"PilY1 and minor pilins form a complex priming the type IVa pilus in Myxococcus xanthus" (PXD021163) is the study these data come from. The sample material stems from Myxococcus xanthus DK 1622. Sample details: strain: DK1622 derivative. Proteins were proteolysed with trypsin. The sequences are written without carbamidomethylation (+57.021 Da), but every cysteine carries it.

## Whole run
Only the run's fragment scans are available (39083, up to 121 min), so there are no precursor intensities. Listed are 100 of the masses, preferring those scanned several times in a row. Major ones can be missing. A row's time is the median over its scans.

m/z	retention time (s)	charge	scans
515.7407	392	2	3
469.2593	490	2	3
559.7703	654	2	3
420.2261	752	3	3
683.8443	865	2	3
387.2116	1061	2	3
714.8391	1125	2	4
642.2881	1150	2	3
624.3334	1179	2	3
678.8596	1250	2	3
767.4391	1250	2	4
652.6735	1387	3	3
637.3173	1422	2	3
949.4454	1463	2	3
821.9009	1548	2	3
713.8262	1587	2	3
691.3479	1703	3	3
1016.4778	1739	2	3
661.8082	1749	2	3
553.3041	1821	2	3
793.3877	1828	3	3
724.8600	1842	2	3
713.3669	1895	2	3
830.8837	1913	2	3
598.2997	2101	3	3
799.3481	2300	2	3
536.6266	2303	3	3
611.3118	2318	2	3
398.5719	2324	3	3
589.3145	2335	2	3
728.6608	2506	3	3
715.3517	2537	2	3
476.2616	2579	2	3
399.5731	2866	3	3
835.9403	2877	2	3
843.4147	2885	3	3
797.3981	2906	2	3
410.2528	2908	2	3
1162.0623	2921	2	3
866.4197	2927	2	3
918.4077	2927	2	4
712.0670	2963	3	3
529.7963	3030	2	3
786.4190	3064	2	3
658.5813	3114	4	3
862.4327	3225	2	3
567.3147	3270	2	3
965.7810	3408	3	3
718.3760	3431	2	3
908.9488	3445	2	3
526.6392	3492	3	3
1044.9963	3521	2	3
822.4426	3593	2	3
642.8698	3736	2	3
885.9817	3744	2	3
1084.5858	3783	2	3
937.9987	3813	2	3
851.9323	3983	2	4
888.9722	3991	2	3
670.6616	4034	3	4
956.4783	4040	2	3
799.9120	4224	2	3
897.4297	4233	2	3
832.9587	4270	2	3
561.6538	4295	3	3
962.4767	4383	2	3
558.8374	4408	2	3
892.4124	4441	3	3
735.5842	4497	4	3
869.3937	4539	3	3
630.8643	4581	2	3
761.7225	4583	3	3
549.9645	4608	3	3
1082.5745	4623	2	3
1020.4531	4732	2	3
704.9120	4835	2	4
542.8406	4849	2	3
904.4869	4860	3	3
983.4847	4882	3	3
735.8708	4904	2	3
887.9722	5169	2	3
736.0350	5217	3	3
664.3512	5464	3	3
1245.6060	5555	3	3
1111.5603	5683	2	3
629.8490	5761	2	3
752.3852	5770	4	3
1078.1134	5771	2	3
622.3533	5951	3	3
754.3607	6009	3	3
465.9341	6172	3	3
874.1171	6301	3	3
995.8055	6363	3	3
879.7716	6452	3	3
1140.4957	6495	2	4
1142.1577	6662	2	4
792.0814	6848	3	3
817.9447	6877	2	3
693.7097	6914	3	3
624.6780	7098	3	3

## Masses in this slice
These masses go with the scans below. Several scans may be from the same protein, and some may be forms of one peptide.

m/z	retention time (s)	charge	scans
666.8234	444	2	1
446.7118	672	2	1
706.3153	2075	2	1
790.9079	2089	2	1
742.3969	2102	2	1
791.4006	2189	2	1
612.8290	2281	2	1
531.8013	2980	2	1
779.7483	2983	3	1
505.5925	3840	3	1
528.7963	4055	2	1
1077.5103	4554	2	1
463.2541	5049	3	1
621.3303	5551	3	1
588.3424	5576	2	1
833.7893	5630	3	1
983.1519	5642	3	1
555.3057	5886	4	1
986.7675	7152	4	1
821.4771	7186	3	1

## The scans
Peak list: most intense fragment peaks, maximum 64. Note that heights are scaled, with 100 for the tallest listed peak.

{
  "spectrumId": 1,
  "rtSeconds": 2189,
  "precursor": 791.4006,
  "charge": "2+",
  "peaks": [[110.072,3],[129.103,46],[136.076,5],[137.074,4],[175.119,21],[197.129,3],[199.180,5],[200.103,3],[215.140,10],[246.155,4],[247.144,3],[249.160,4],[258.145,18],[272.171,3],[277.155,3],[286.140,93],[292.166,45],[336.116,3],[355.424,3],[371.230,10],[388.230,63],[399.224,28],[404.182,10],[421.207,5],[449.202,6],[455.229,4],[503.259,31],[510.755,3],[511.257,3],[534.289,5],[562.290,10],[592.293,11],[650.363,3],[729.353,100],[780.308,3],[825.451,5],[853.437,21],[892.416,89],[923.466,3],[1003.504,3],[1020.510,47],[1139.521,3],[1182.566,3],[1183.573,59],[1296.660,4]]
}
Possible sequences:
* GDIIYKYPEN(+0.98)NVR - firm, 98%
Labelled peaks: immonium Y (136.076); y1 (175.119); internal IY-CO (249.160); a3 (258.145); internal IY (277.155); b3 (286.140); internal YK (292.166); a4 (371.230); y3 (388.230); b4 (399.224); internal YKY (455.229); y4 (503.259); y8++ (510.755); y8++ iso1 (511.257); a5 (534.289); b5 (562.290); y9++ (592.293); y6 (729.353); a7 (825.451); b7 (853.437); y7 (892.416); y8 (1020.510); y9 (1183.573); y10 (1296.660)

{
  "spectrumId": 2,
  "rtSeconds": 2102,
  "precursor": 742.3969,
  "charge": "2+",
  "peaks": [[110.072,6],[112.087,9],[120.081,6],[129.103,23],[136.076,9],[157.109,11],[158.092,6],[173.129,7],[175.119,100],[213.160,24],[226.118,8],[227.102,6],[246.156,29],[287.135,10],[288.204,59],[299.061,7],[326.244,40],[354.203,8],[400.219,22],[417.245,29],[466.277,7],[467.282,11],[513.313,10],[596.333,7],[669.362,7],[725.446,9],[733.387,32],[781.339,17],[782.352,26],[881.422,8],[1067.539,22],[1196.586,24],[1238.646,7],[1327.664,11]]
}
Possible sequences:
* RPSQSLPVSDELR - good, 90%
Labelled peaks: immonium R-NH3 (112.087); y1-H2O (157.109); y1-NH3 (158.092); y1 (175.119); y2 (288.204); y3-NH3 (400.219); y3 (417.245); b6 (669.362); precursor-H2O++ (733.387); b10 (1067.539); b11 (1196.586); y12 (1327.664)

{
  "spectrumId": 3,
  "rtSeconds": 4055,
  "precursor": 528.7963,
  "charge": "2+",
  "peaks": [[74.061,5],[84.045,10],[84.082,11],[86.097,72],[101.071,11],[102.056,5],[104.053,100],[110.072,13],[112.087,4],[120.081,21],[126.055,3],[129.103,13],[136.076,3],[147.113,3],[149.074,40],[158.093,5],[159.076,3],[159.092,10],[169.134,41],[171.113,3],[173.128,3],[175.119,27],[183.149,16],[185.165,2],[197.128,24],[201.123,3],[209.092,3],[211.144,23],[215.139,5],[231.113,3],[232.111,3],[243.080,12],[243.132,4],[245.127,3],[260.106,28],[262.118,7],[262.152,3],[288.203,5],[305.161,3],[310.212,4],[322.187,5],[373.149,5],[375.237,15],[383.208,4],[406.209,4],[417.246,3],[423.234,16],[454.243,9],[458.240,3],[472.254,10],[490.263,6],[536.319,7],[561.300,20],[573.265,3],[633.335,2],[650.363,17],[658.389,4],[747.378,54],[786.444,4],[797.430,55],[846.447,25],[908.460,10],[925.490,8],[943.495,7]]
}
Possible sequences:
* LPVWADLSR - firm, 99%
Labelled peaks: immonium L/I (86.097); immonium R-NH3 (112.087); y1-NH3 (158.093); immonium W (159.092); y1 (175.119); a2 (183.149); b2 (211.144); y2-NH3 (245.127); y2 (262.152); b3 (310.212); internal WAD (373.149); y3 (375.237); internal PVW (383.208); internal PVWA (454.243); y8++ (472.254); y4 (490.263); y5 (561.300); y6 (747.378); y7 (846.447); y8-H2O (925.490); y8 (943.495)
Probable second peptide in the scan: MQFNITFR [z=2] - b2 (260.106); y2 (322.187); y3 (423.234); y4 (536.319); y5 (650.363); y6 (797.430)

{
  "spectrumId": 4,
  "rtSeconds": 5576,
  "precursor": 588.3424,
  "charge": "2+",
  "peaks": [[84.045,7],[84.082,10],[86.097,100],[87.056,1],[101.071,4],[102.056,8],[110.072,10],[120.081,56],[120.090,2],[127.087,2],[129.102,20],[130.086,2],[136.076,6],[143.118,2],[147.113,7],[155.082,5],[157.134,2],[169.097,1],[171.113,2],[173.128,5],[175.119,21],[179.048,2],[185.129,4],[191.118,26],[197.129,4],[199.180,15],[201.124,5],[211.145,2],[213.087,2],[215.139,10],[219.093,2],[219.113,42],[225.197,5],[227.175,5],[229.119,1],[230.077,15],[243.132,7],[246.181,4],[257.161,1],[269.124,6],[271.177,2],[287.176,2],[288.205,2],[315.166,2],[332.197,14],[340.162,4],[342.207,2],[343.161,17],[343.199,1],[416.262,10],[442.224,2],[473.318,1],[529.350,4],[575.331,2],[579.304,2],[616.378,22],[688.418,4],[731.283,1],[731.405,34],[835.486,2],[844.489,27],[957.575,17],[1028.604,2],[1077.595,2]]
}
Possible sequences:
* FALLDSLGALR - firm, 99%
Labelled peaks: immonium L/I (86.097); immonium F (120.081); internal LG-CO (143.118); internal AL-CO (157.134); internal LG (171.113); internal SL-CO (173.128); y1 (175.119); internal AL (185.129); a2 (191.118); internal LL-CO (199.180); internal SL (201.124); b2 (219.113); internal LL (227.175); internal LD (229.119); y2-NH3 (271.177); y2 (288.205); b3 (332.197); y4 (416.262); y5 (529.350); y6 (616.378); y7 (731.405); y8 (844.489); y9 (957.575); y10 (1028.604)

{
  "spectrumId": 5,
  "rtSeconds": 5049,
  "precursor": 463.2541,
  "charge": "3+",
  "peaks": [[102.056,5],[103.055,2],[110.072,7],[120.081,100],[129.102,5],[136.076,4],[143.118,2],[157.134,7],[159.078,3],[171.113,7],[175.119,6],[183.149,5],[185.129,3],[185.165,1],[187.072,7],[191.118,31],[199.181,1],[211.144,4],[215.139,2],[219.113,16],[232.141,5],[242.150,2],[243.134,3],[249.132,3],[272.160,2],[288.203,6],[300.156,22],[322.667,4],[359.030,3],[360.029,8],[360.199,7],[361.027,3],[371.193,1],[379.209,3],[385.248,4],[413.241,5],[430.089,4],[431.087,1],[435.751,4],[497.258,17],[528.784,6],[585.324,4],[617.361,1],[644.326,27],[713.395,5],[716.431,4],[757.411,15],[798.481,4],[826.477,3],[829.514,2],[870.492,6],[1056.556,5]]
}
Possible sequences:
* FALGELLFHQGR - firm, 99%
Labelled peaks: immonium E (102.056); immonium H (110.072); immonium F (120.081); internal LG-CO (143.118); internal AL-CO (157.134); internal GE-CO (159.078); internal LG (171.113); y1 (175.119); internal AL (185.129); internal GE (187.072); a2 (191.118); internal EL-CO (215.139); b2 (219.113); y2 (232.141); internal ALG (242.150); internal EL (243.134); y4++ (249.132); internal LGE (300.156); y5++ (322.667); y3 (360.199); internal ALGE (371.193); y6++ (379.209); internal LGEL (413.241); y7++ (435.751); y4 (497.258); y9++ (528.784); y10++ (585.324); y5 (644.326); y6 (757.411); y7 (870.492); y9 (1056.556)

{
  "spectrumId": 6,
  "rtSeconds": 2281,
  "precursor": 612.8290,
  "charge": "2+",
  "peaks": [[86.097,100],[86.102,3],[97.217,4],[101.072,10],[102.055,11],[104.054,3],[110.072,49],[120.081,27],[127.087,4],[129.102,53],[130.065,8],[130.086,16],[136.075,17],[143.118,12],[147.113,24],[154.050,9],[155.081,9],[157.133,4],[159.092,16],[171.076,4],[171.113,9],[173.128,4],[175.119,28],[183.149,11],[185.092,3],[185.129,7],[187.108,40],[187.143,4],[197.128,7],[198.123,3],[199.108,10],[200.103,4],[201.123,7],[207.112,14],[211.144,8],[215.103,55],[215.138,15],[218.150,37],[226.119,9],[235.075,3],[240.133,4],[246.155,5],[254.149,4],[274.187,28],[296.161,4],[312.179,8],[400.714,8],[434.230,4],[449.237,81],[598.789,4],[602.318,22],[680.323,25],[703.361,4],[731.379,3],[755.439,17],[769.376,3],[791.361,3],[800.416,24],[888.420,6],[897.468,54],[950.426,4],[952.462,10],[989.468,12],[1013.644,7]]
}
Possible sequences:
* DVLPPTPATDAK - firm, 99%
Labelled peaks: immonium L/I (86.097); y1-H2O (129.102); y1-NH3 (130.086); y1 (147.113); internal PT-CO (171.113); internal LP-CO (183.149); a2 (187.108); internal PT (199.108); y2-NH3 (201.123); internal LP (211.144); b2 (215.103); y2 (218.150); internal PPT (296.161); y8++ (400.714); y4 (434.230); y9++ (449.237); y6 (602.318); y7 (703.361); y8 (800.416); y9 (897.468)

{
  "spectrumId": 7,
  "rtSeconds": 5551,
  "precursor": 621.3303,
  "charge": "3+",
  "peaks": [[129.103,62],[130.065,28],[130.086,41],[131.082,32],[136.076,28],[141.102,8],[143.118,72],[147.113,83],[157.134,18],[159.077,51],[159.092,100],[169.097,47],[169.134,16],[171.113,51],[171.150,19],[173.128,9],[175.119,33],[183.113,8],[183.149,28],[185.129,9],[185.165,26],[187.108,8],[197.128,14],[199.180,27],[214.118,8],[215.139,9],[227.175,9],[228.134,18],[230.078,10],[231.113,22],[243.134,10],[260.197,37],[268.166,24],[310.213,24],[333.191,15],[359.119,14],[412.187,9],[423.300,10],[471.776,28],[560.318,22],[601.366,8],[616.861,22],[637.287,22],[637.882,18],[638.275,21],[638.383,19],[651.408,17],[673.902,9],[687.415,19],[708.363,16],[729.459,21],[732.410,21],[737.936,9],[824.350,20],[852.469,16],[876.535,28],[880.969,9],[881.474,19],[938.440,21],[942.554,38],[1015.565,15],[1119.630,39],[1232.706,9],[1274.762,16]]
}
Possible sequences:
* TGNDELLGWFKNQVLK - firm, 99%
Labelled peaks: y1-H2O (129.103); y1-NH3 (130.086); a2 (131.082); y1 (147.113); b2 (159.077); immonium W (159.092); y2 (260.197); internal NDE (359.119); y9++ (560.318); y5 (601.366); y10++ (616.861); y6 (729.459); y12++ (737.936); y14++ (852.469); y7 (876.535); y15++ (880.969); y9 (1119.630); y10 (1232.706)

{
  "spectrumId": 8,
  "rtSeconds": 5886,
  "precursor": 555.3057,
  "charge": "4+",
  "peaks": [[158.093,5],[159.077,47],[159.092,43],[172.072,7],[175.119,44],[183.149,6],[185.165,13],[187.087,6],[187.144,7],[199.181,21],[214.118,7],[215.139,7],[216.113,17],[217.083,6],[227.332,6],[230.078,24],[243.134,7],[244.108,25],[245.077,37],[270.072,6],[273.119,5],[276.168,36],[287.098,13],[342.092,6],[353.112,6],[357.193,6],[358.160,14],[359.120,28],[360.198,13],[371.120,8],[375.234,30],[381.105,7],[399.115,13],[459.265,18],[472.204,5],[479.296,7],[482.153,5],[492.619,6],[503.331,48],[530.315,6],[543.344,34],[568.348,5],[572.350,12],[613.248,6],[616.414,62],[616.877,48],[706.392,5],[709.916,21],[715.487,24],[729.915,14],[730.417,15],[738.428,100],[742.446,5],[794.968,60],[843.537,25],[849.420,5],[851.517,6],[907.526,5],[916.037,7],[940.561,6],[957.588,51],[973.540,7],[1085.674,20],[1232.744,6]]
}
Relative to scan 7, the neutral mass is about 356.22 Da heavier. The peaks in common include that scan's b2. Shifted by that mass: that scan's y1 to 503.331 (y4 here), y2 to 616.414 (y5 here), y5 to 957.588 (y8 here), y6 to 1085.674 (y9 here), y7 to 1232.744 (y10 here).
Possible sequences:
* TGNDELLGWFKNQVLKVTR - firm, 99%
Labelled peaks: y1-NH3 (158.093); b2 (159.077); immonium W (159.092); internal GN (172.072); y1 (175.119); internal EL-CO (215.139); internal GW-CO (216.113); internal DE-CO (217.083); internal ND (230.078); internal EL (243.134); internal GW (244.108); internal DE (245.077); b3 (273.119); y2 (276.168); internal GND (287.098); internal LGW (357.193); internal DEL (358.160); internal NDE (359.120); b4-NH3 (371.120); y3 (375.234); internal NDEL (472.204); y8++ (479.296); y12+++ (492.619); y4 (503.331); y13+++ (530.315); y9++ (543.344); b6-NH3 (613.248); y5 (616.414); y10++ (616.877); y18+++ (706.392); y11++ (709.916); y6 (715.487); y12-NH3++ (729.915); y12-NH3++ iso1 (730.417); y12++ (738.428); y13++ (794.968); y7 (843.537); y14++ (851.517); y15-NH3++ (907.526); y15++ (916.037); y8-NH3 (940.561); y8 (957.588); y16++ (973.540); y9 (1085.674); y10 (1232.744)

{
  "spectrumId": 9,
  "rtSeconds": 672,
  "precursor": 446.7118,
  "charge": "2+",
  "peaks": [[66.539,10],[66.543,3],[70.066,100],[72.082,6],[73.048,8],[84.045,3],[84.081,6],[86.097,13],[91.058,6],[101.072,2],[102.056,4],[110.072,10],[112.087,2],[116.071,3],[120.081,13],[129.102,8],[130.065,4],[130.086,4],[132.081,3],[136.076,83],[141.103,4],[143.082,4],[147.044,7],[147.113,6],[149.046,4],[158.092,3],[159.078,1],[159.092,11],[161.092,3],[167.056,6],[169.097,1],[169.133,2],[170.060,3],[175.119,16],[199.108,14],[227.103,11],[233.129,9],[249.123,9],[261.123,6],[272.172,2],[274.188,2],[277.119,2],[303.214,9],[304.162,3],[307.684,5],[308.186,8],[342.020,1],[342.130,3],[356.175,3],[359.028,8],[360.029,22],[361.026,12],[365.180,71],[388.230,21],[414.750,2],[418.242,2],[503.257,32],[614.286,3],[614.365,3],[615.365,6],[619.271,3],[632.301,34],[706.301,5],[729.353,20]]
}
Relative to scan 1, the neutral mass is about 689.38 Da lighter. Shared peaks include that scan's y1, y3, y4 and y6.
Possible sequences:
* YPEN(+0.98)NVR - firm, 99%
Labelled peaks: immonium P (70.066); immonium V (72.082); immonium E-H2O (84.045); immonium E (102.056); immonium R-NH3 (112.087); immonium Y (136.076); y1-NH3 (158.092); y1 (175.119); internal PE-CO (199.108); internal PE (227.103); a2 (233.129); b2 (261.123); y2 (274.188); internal PEN(+0.98) (342.130); y6-H2O++ (356.175); y6++ (365.180); y3 (388.230); y4 (503.257); y5-H2O (614.286); y5 (632.301); y6 (729.353)

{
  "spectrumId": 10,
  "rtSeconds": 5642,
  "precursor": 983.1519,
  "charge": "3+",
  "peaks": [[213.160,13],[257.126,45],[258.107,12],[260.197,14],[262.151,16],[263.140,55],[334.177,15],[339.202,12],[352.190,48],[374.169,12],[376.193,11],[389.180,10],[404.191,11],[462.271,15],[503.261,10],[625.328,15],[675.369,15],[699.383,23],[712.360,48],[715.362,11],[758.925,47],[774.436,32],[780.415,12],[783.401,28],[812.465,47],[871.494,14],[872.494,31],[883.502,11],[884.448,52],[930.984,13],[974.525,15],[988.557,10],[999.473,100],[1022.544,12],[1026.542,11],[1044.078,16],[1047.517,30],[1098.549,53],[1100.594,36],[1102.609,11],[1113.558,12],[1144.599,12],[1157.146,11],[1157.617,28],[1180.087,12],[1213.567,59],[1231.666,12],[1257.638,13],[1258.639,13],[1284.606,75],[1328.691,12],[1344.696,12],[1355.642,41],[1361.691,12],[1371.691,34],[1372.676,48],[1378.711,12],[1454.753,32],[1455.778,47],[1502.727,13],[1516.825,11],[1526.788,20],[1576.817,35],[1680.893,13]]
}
Possible sequences:
* ANAFVETAKDPLSTFAADVDTASYTVSR - firm, 99%
Labelled peaks: b3 (257.126); internal AAD (258.107); y2 (262.151); b4 (404.191); y4 (462.271); b5 (503.261); y5 (625.328); y6 (712.360); y7 (783.401); y8 (884.448); y9 (999.473); b10 (1047.517); y10 (1098.549); y11 (1213.567); b12 (1257.638); b12 iso1 (1258.639); y12 (1284.606); b13 (1344.696); y13 (1355.642); y26-H2O++ (1372.676); y14 (1502.727)

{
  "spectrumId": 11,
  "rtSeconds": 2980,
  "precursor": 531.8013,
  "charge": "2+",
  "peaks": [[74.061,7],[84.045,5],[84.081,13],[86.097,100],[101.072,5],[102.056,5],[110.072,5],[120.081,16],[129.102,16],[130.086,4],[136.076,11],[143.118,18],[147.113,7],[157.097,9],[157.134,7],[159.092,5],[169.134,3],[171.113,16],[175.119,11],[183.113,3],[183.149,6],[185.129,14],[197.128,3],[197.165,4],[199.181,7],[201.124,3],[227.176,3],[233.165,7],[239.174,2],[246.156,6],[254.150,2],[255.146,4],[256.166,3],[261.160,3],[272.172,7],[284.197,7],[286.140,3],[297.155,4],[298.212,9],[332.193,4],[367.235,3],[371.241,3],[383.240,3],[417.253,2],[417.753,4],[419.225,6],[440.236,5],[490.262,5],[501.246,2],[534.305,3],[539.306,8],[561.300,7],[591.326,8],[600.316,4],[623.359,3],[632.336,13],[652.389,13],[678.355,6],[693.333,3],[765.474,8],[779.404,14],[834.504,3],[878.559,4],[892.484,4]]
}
Possible sequences:
* GLLFAAASGQK - firm, 99%
Labelled peaks: immonium Q-NH3 (84.045); immonium K-NH3 (84.081); immonium L/I (86.097); immonium Q (101.072); immonium F (120.081); y1-H2O (129.102); y1-NH3 (130.086); a2 (143.118); y1 (147.113); b2 (171.113); internal LL-CO (199.181); internal LL (227.176); internal LF-CO (233.165); internal LF (261.160); b3 (284.197); y3 (332.193); y4 (419.225); y5 (490.262); y6 (561.300); y7 (632.336); y8 (779.404); y9 (892.484)
Probable second peptide in the scan: KWDAVVDTSGYVPR [z=3] - y1 (175.119); y2 (272.172); y3 (371.241); b4 (501.246); y4 (534.305); y5 (591.326); b5 (600.316); y6 (678.355)

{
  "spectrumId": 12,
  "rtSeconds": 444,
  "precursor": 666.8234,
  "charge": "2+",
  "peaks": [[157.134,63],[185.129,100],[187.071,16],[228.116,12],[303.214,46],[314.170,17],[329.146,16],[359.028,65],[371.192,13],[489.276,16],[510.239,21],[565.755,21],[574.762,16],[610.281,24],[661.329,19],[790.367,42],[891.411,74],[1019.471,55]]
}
Possible sequences:
* LAEGATEGDADRK - firm, 99%
Labelled peaks: a2 (157.134); b2 (185.129); internal EG (187.071); y2 (303.214); b3 (314.170); internal AEGA (329.146); b4 (371.192); y4 (489.276); y10++ (510.239); y11-H2O++ (565.755); y11++ (574.762); y12++ (610.281); y6 (661.329); y7 (790.367); y8 (891.411); y10 (1019.471)

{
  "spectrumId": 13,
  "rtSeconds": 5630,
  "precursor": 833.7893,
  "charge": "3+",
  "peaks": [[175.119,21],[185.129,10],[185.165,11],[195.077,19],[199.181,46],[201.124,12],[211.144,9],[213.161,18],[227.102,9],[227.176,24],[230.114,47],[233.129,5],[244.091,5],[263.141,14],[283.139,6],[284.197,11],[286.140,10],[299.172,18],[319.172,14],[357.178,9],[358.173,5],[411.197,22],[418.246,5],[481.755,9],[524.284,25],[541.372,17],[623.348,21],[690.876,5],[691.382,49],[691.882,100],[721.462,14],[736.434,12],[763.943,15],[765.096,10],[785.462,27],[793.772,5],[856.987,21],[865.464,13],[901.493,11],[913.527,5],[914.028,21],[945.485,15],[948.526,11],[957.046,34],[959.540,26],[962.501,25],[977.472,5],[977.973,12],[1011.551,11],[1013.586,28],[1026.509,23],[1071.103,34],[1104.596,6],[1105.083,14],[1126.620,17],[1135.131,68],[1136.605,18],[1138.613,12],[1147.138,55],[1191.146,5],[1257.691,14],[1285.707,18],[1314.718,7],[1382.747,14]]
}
Possible sequences: no peptide assigned

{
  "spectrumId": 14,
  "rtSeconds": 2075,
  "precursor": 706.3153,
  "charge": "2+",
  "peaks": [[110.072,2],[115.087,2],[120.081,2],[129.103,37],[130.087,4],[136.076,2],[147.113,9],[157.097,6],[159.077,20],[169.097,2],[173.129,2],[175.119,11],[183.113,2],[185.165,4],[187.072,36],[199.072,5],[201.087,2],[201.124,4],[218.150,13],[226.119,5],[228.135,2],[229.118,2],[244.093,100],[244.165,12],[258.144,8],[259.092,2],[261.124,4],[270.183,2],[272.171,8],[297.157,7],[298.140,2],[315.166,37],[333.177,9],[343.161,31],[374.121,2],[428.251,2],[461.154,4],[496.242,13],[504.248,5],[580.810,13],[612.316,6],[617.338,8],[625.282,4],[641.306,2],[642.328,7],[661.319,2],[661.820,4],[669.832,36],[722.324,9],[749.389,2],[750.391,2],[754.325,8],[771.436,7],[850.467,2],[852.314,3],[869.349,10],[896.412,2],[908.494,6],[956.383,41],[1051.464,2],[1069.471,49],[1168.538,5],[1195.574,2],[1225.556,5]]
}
Possible sequences:
* DAGVLSDEEYN(+0.98)AK - firm, 99%
Labelled peaks: y1-H2O (129.103); y1-NH3 (130.087); immonium Y (136.076); y1 (147.113); internal GV (157.097); a2 (159.077); b2 (187.072); y2-NH3 (201.124); y2 (218.150); internal AGV (228.135); b3 (244.093); internal EE (259.092); internal GVL (270.183); y3-H2O (315.166); y3 (333.177); b4 (343.161); internal DEE (374.121); internal SDEE (461.154); y4 (496.242); y5 (625.282); y6 (754.325); y7 (869.349); y8 (956.383); y9-H2O (1051.464); y9 (1069.471); y10 (1168.538); y11 (1225.556)

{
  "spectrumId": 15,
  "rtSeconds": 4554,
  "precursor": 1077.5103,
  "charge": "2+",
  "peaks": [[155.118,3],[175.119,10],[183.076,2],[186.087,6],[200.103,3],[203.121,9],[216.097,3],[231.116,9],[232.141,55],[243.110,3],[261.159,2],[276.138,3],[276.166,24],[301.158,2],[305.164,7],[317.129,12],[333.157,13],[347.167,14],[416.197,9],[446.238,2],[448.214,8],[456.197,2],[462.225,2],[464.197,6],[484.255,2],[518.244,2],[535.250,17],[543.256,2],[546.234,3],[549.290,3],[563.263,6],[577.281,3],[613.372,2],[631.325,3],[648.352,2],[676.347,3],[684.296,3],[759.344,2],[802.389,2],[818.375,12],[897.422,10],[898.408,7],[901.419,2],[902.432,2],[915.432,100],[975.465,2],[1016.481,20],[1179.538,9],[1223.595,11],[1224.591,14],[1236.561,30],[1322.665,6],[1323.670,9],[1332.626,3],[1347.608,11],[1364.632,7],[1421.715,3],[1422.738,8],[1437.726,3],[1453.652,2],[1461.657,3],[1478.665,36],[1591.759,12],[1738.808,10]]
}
Possible sequences:
* ASIWRYGNFELHFGEDGR - tentative, 45%
* VMGQFINQGYTPPWSTNGR as its M+1 isotope - speculative, 10%
More than one peptide fits the precursor and some of the fragments.
Labelled peaks (top candidate): y1 (175.119); y2 (232.141); y3 (347.167); b13-H2O++ (802.389); b10 (1224.591)

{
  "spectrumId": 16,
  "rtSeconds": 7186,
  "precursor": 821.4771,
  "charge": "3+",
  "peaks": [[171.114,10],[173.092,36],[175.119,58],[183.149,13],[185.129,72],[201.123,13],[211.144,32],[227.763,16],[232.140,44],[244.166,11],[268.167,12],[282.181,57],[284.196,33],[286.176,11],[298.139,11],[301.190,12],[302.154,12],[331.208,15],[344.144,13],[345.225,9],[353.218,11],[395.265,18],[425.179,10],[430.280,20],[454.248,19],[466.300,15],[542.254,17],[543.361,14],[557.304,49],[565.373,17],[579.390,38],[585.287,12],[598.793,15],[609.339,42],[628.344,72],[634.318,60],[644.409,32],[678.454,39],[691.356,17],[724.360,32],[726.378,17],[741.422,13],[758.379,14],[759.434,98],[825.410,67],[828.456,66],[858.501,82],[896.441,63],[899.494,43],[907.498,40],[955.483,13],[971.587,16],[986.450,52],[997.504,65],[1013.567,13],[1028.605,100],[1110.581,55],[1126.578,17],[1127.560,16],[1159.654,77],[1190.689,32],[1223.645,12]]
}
Possible sequences:
* LAVPIAIAQGGQALMGLVDTLVVGR - firm, 99%
Labelled peaks: y1 (175.119); b2 (185.129); y2 (232.140); internal AVP (268.167); internal PIA (282.181); b3 (284.196); internal LMG (302.154); y3 (331.208); internal PIAI (395.265); y4 (430.280); internal PIAIA (466.300); y5 (543.361); b6 (565.373); y6 (644.409); b7 (678.454); y7-H2O (741.422); y7 (759.434); y8 (858.501); y9 (971.587); y10 (1028.605); y11 (1159.654); b13 (1190.689)

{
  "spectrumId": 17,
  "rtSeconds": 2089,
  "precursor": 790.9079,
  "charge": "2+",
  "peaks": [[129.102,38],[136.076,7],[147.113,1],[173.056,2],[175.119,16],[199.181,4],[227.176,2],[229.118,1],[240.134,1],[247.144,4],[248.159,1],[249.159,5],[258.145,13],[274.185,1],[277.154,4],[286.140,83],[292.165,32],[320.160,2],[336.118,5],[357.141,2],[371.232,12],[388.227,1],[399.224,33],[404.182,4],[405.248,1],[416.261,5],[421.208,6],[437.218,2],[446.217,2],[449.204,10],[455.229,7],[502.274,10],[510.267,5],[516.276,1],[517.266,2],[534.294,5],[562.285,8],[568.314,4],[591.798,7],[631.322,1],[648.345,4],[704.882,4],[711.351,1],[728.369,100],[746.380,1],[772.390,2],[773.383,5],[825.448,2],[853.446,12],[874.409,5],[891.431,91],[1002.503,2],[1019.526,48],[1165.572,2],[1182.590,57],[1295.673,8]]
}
Against scan 1, the neutral mass is about 0.99 Da lighter. Shared peaks include that scan's b3, b4, b5, b7, y1 and y3. Shifted by that mass, divided by the ion's charge: that scan's y4 to 502.274, y6 to 728.369, y7 to 891.431, y8 to 1019.526, y8++ to 510.267.
Possible sequences:
* GDIIYKYPENNVR - firm, 99%
Labelled peaks: immonium Y (136.076); b2 (173.056); y1 (175.119); internal II-CO (199.181); internal II (227.176); internal DI (229.118); internal IY-CO (249.159); a3 (258.145); y2 (274.185); internal IY (277.154); b3 (286.140); internal YK (292.165); a4 (371.232); y3 (388.227); b4 (399.224); internal IYK (405.248); y7-H2O++ (437.218); y7++ (446.217); internal YKY (455.229); y4 (502.274); y8++ (510.267); a5 (534.294); b5 (562.285); internal IYKY (568.314); y9++ (591.798); y10++ (648.345); y11++ (704.882); y6 (728.369); a7 (825.448); b7 (853.446); y7-NH3 (874.409); y7 (891.431); y8-NH3 (1002.503); y8 (1019.526); y9-NH3 (1165.572); y9 (1182.590); y10 (1295.673)

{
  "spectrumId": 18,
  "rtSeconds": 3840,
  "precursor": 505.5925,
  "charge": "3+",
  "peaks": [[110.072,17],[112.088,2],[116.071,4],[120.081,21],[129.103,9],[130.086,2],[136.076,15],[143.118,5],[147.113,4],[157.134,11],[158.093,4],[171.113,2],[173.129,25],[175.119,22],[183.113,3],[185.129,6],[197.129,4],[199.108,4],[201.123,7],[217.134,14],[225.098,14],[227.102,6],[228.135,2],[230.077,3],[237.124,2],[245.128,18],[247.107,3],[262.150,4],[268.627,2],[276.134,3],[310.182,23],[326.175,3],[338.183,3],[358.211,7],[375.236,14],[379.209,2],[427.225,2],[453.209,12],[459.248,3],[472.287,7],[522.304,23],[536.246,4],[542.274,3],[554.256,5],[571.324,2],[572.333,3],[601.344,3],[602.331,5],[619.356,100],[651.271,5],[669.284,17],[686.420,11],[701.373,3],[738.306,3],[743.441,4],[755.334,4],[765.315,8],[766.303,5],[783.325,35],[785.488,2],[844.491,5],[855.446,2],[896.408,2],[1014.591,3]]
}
Possible sequences:
* HSLDTN(+0.98)NIPFLSR - firm, 98%
Labelled peaks: immonium H (110.072); immonium R-NH3 (112.088); immonium F (120.081); y1-NH3 (158.093); internal SL-CO (173.129); y1 (175.119); internal SL-H2O (183.113); internal SL (201.123); b2 (225.098); internal NI (228.135); internal N(+0.98)N (230.077); y2-NH3 (245.128); y2 (262.150); b5-H2O++ (268.627); y5++ (310.182); b3 (338.183); y3-NH3 (358.211); y3 (375.236); b4 (453.209); y4 (522.304); b5-H2O (536.246); b5 (554.256); y5-H2O (601.344); y5-NH3 (602.331); y5 (619.356); b6-H2O (651.271); b6 (669.284); a7 (755.334); b7-H2O (765.315); b7-NH3 (766.303); b7 (783.325); b8 (896.408)

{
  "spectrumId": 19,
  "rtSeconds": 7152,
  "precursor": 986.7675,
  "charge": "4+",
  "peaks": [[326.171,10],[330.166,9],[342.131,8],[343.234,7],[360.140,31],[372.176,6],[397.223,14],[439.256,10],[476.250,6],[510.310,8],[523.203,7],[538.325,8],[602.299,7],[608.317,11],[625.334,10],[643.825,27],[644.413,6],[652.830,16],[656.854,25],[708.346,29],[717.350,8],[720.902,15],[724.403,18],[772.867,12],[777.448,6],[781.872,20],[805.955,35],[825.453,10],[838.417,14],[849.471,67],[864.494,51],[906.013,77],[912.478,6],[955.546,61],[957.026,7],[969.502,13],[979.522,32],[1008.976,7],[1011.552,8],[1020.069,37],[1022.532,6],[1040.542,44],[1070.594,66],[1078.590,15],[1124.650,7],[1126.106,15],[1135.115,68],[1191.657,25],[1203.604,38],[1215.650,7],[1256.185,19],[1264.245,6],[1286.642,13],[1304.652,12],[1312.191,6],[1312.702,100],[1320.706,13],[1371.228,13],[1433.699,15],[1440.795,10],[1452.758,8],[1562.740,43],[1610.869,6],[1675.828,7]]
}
Possible sequences:
* PWLLDVTSGAYTEEIETEVISGLKPHVDGYGLTVVR - fair, 75%
Labelled peaks: internal TEV (330.166); internal TEE-H2O (342.131); internal TEE (360.140); internal EEI (372.176); b3 (397.223); b4 (510.310); internal YTEE (523.203); b5 (625.334); y6 (644.413); y12++ (656.854); y13++ (720.902); b6 (724.403); y14++ (777.448); y15++ (805.955); b7 (825.453); y16++ (849.471); y8 (864.494); y17++ (906.013); b8 (912.478); y18++ (955.546); b9 (969.502); y9 (979.522); y19-NH3++ (1011.552); y19++ (1020.069); b10-H2O (1022.532); b10 (1040.542); y20++ (1070.594); y10 (1078.590); y21-H2O++ (1126.106); y21++ (1135.115); y22++ (1191.657); b11 (1203.604); y11 (1215.650); y23++ (1256.185); b12-H2O (1286.642); b12 (1304.652); y24-NH3++ (1312.191); y12 (1312.702); y24++ (1320.706); y25++ (1371.228); b13 (1433.699); y13 (1440.795); y26++ (1452.758); b14 (1562.740); b15 (1675.828)

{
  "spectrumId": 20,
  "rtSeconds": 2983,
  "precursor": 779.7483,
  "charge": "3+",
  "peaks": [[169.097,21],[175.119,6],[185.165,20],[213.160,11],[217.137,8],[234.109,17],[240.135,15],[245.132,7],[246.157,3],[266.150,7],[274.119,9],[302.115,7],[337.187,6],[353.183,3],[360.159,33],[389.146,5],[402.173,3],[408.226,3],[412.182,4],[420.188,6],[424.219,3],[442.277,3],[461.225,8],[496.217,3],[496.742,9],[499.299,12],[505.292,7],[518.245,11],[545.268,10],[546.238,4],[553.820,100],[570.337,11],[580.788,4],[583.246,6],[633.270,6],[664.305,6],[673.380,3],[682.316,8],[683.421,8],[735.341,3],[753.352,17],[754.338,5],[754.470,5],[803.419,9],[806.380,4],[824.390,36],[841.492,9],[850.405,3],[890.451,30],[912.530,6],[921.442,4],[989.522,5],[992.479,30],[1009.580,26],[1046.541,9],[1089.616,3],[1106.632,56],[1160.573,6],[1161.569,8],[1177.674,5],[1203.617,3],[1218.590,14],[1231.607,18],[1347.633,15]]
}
Possible sequences:
* ASAEHSVAAPAPAAPPASALAGPVAR - firm, 99%
Labelled peaks: internal AP (169.097); y1 (175.119); internal AAP (240.135); y2 (246.157); internal PAP (266.150); internal APAP (337.187); internal PPAS (353.183); internal PAPAA (408.226); internal PPASA (424.219); y4 (442.277); b10++ (461.225); b5 (496.217); b11++ (496.742); y5 (499.299); y11++ (505.292); b12++ (545.268); y12++ (553.820); y6 (570.337); b13++ (580.788); b6 (583.246); b7-H2O (664.305); y15++ (673.380); b7 (682.316); y7 (683.421); b8-H2O (735.341); b8 (753.352); b9-H2O (806.380); b9 (824.390); y9 (841.492); y10 (912.530); b10 (921.442); b11 (992.479); y11 (1009.580); b24++ (1046.541); y12-NH3 (1089.616); y12 (1106.632); b13 (1160.573); b13 iso1 (1161.569); y13 (1177.674); a14 (1203.617); b14 (1231.607)

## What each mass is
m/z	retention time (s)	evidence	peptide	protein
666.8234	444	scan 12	LAEGATEGDADRK	von Willebrand factor type A domain protein (Q1D6F9)
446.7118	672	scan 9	YPEN(+0.98)NVR	Antifreeze protein (Q1D0V2)
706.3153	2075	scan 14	DAGVLSDEEYN(+0.98)AK	Antifreeze protein (Q1D0V2)
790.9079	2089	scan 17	GDIIYKYPENNVR	Antifreeze protein (Q1D0V2)
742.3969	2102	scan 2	RPSQSLPVSDELR	histidine kinase (Q1D732)
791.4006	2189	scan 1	GDIIYKYPEN(+0.98)NVR	Antifreeze protein (Q1D0V2)
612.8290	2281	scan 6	DVLPPTPATDAK	von Willebrand factor type A domain protein (Q1D6F9)
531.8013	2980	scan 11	GLLFAAASGQK	histidine kinase (Q1D732)
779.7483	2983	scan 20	ASAEHSVAAPAPAAPPASALAGPVAR	von Willebrand factor type A domain protein (Q1D6F9)
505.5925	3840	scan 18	HSLDTN(+0.98)NIPFLSR	Antifreeze protein (Q1D0V2)
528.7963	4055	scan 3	LPVWADLSR	Multidrug-efflux transporter (Q1CWT8)
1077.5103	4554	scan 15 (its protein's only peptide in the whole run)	ASIWRYGNFELHFGEDGR (only a guess)	Uncharacterized protein (Q1DBH0), if the peptide is right (rests on one peptide)
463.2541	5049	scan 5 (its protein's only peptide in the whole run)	FALGELLFHQGR	Tetratricopeptide repeat protein (Q1CVX2) (rests on one peptide)
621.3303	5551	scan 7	TGNDELLGWFKNQVLK	Antifreeze protein (Q1D0V2)
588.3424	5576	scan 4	FALLDSLGALR	histidine kinase (Q1D732)
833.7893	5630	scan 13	unknown	-
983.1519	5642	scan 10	ANAFVETAKDPLSTFAADVDTASYTVSR	von Willebrand factor type A domain protein (Q1D6F9)
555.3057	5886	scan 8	TGNDELLGWFKNQVLKVTR	Antifreeze protein (Q1D0V2)
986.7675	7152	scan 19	PWLLDVTSGAYTEEIETEVISGLKPHVDGYGLTVVR (uncertain)	-
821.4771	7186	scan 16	LAVPIAIAQGGQALMGLVDTLVVGR	Multidrug-efflux transporter (Q1CWT8)

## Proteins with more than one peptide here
- Scans 1, 7, 8, 9, 14, 17 and 18: 6 peptides of Antifreeze protein (MXAN_5582, Q1D0V2). These scans cover residues 24-36, 66-78, 150-168 and 329-341 of its 349 residues.
- Scans 2, 4 and 11: 3 peptides of histidine kinase (MXAN_3343, Q1D732). These scans cover residues 283-293, 355-365 and 713-725 of its 747 residues.
- Scans 3 and 16: 2 peptides of Multidrug-efflux transporter (MXAN_7022, Q1CWT8). These scans cover residues 24-48 and 244-252 of its 464 residues.
- Scans 6, 10, 12 and 20: 4 peptides of von Willebrand factor type A domain protein (MXAN_3574, Q1D6F9). These scans cover residues 65-90, 147-174, 293-304 and 560-572 of its 592 residues.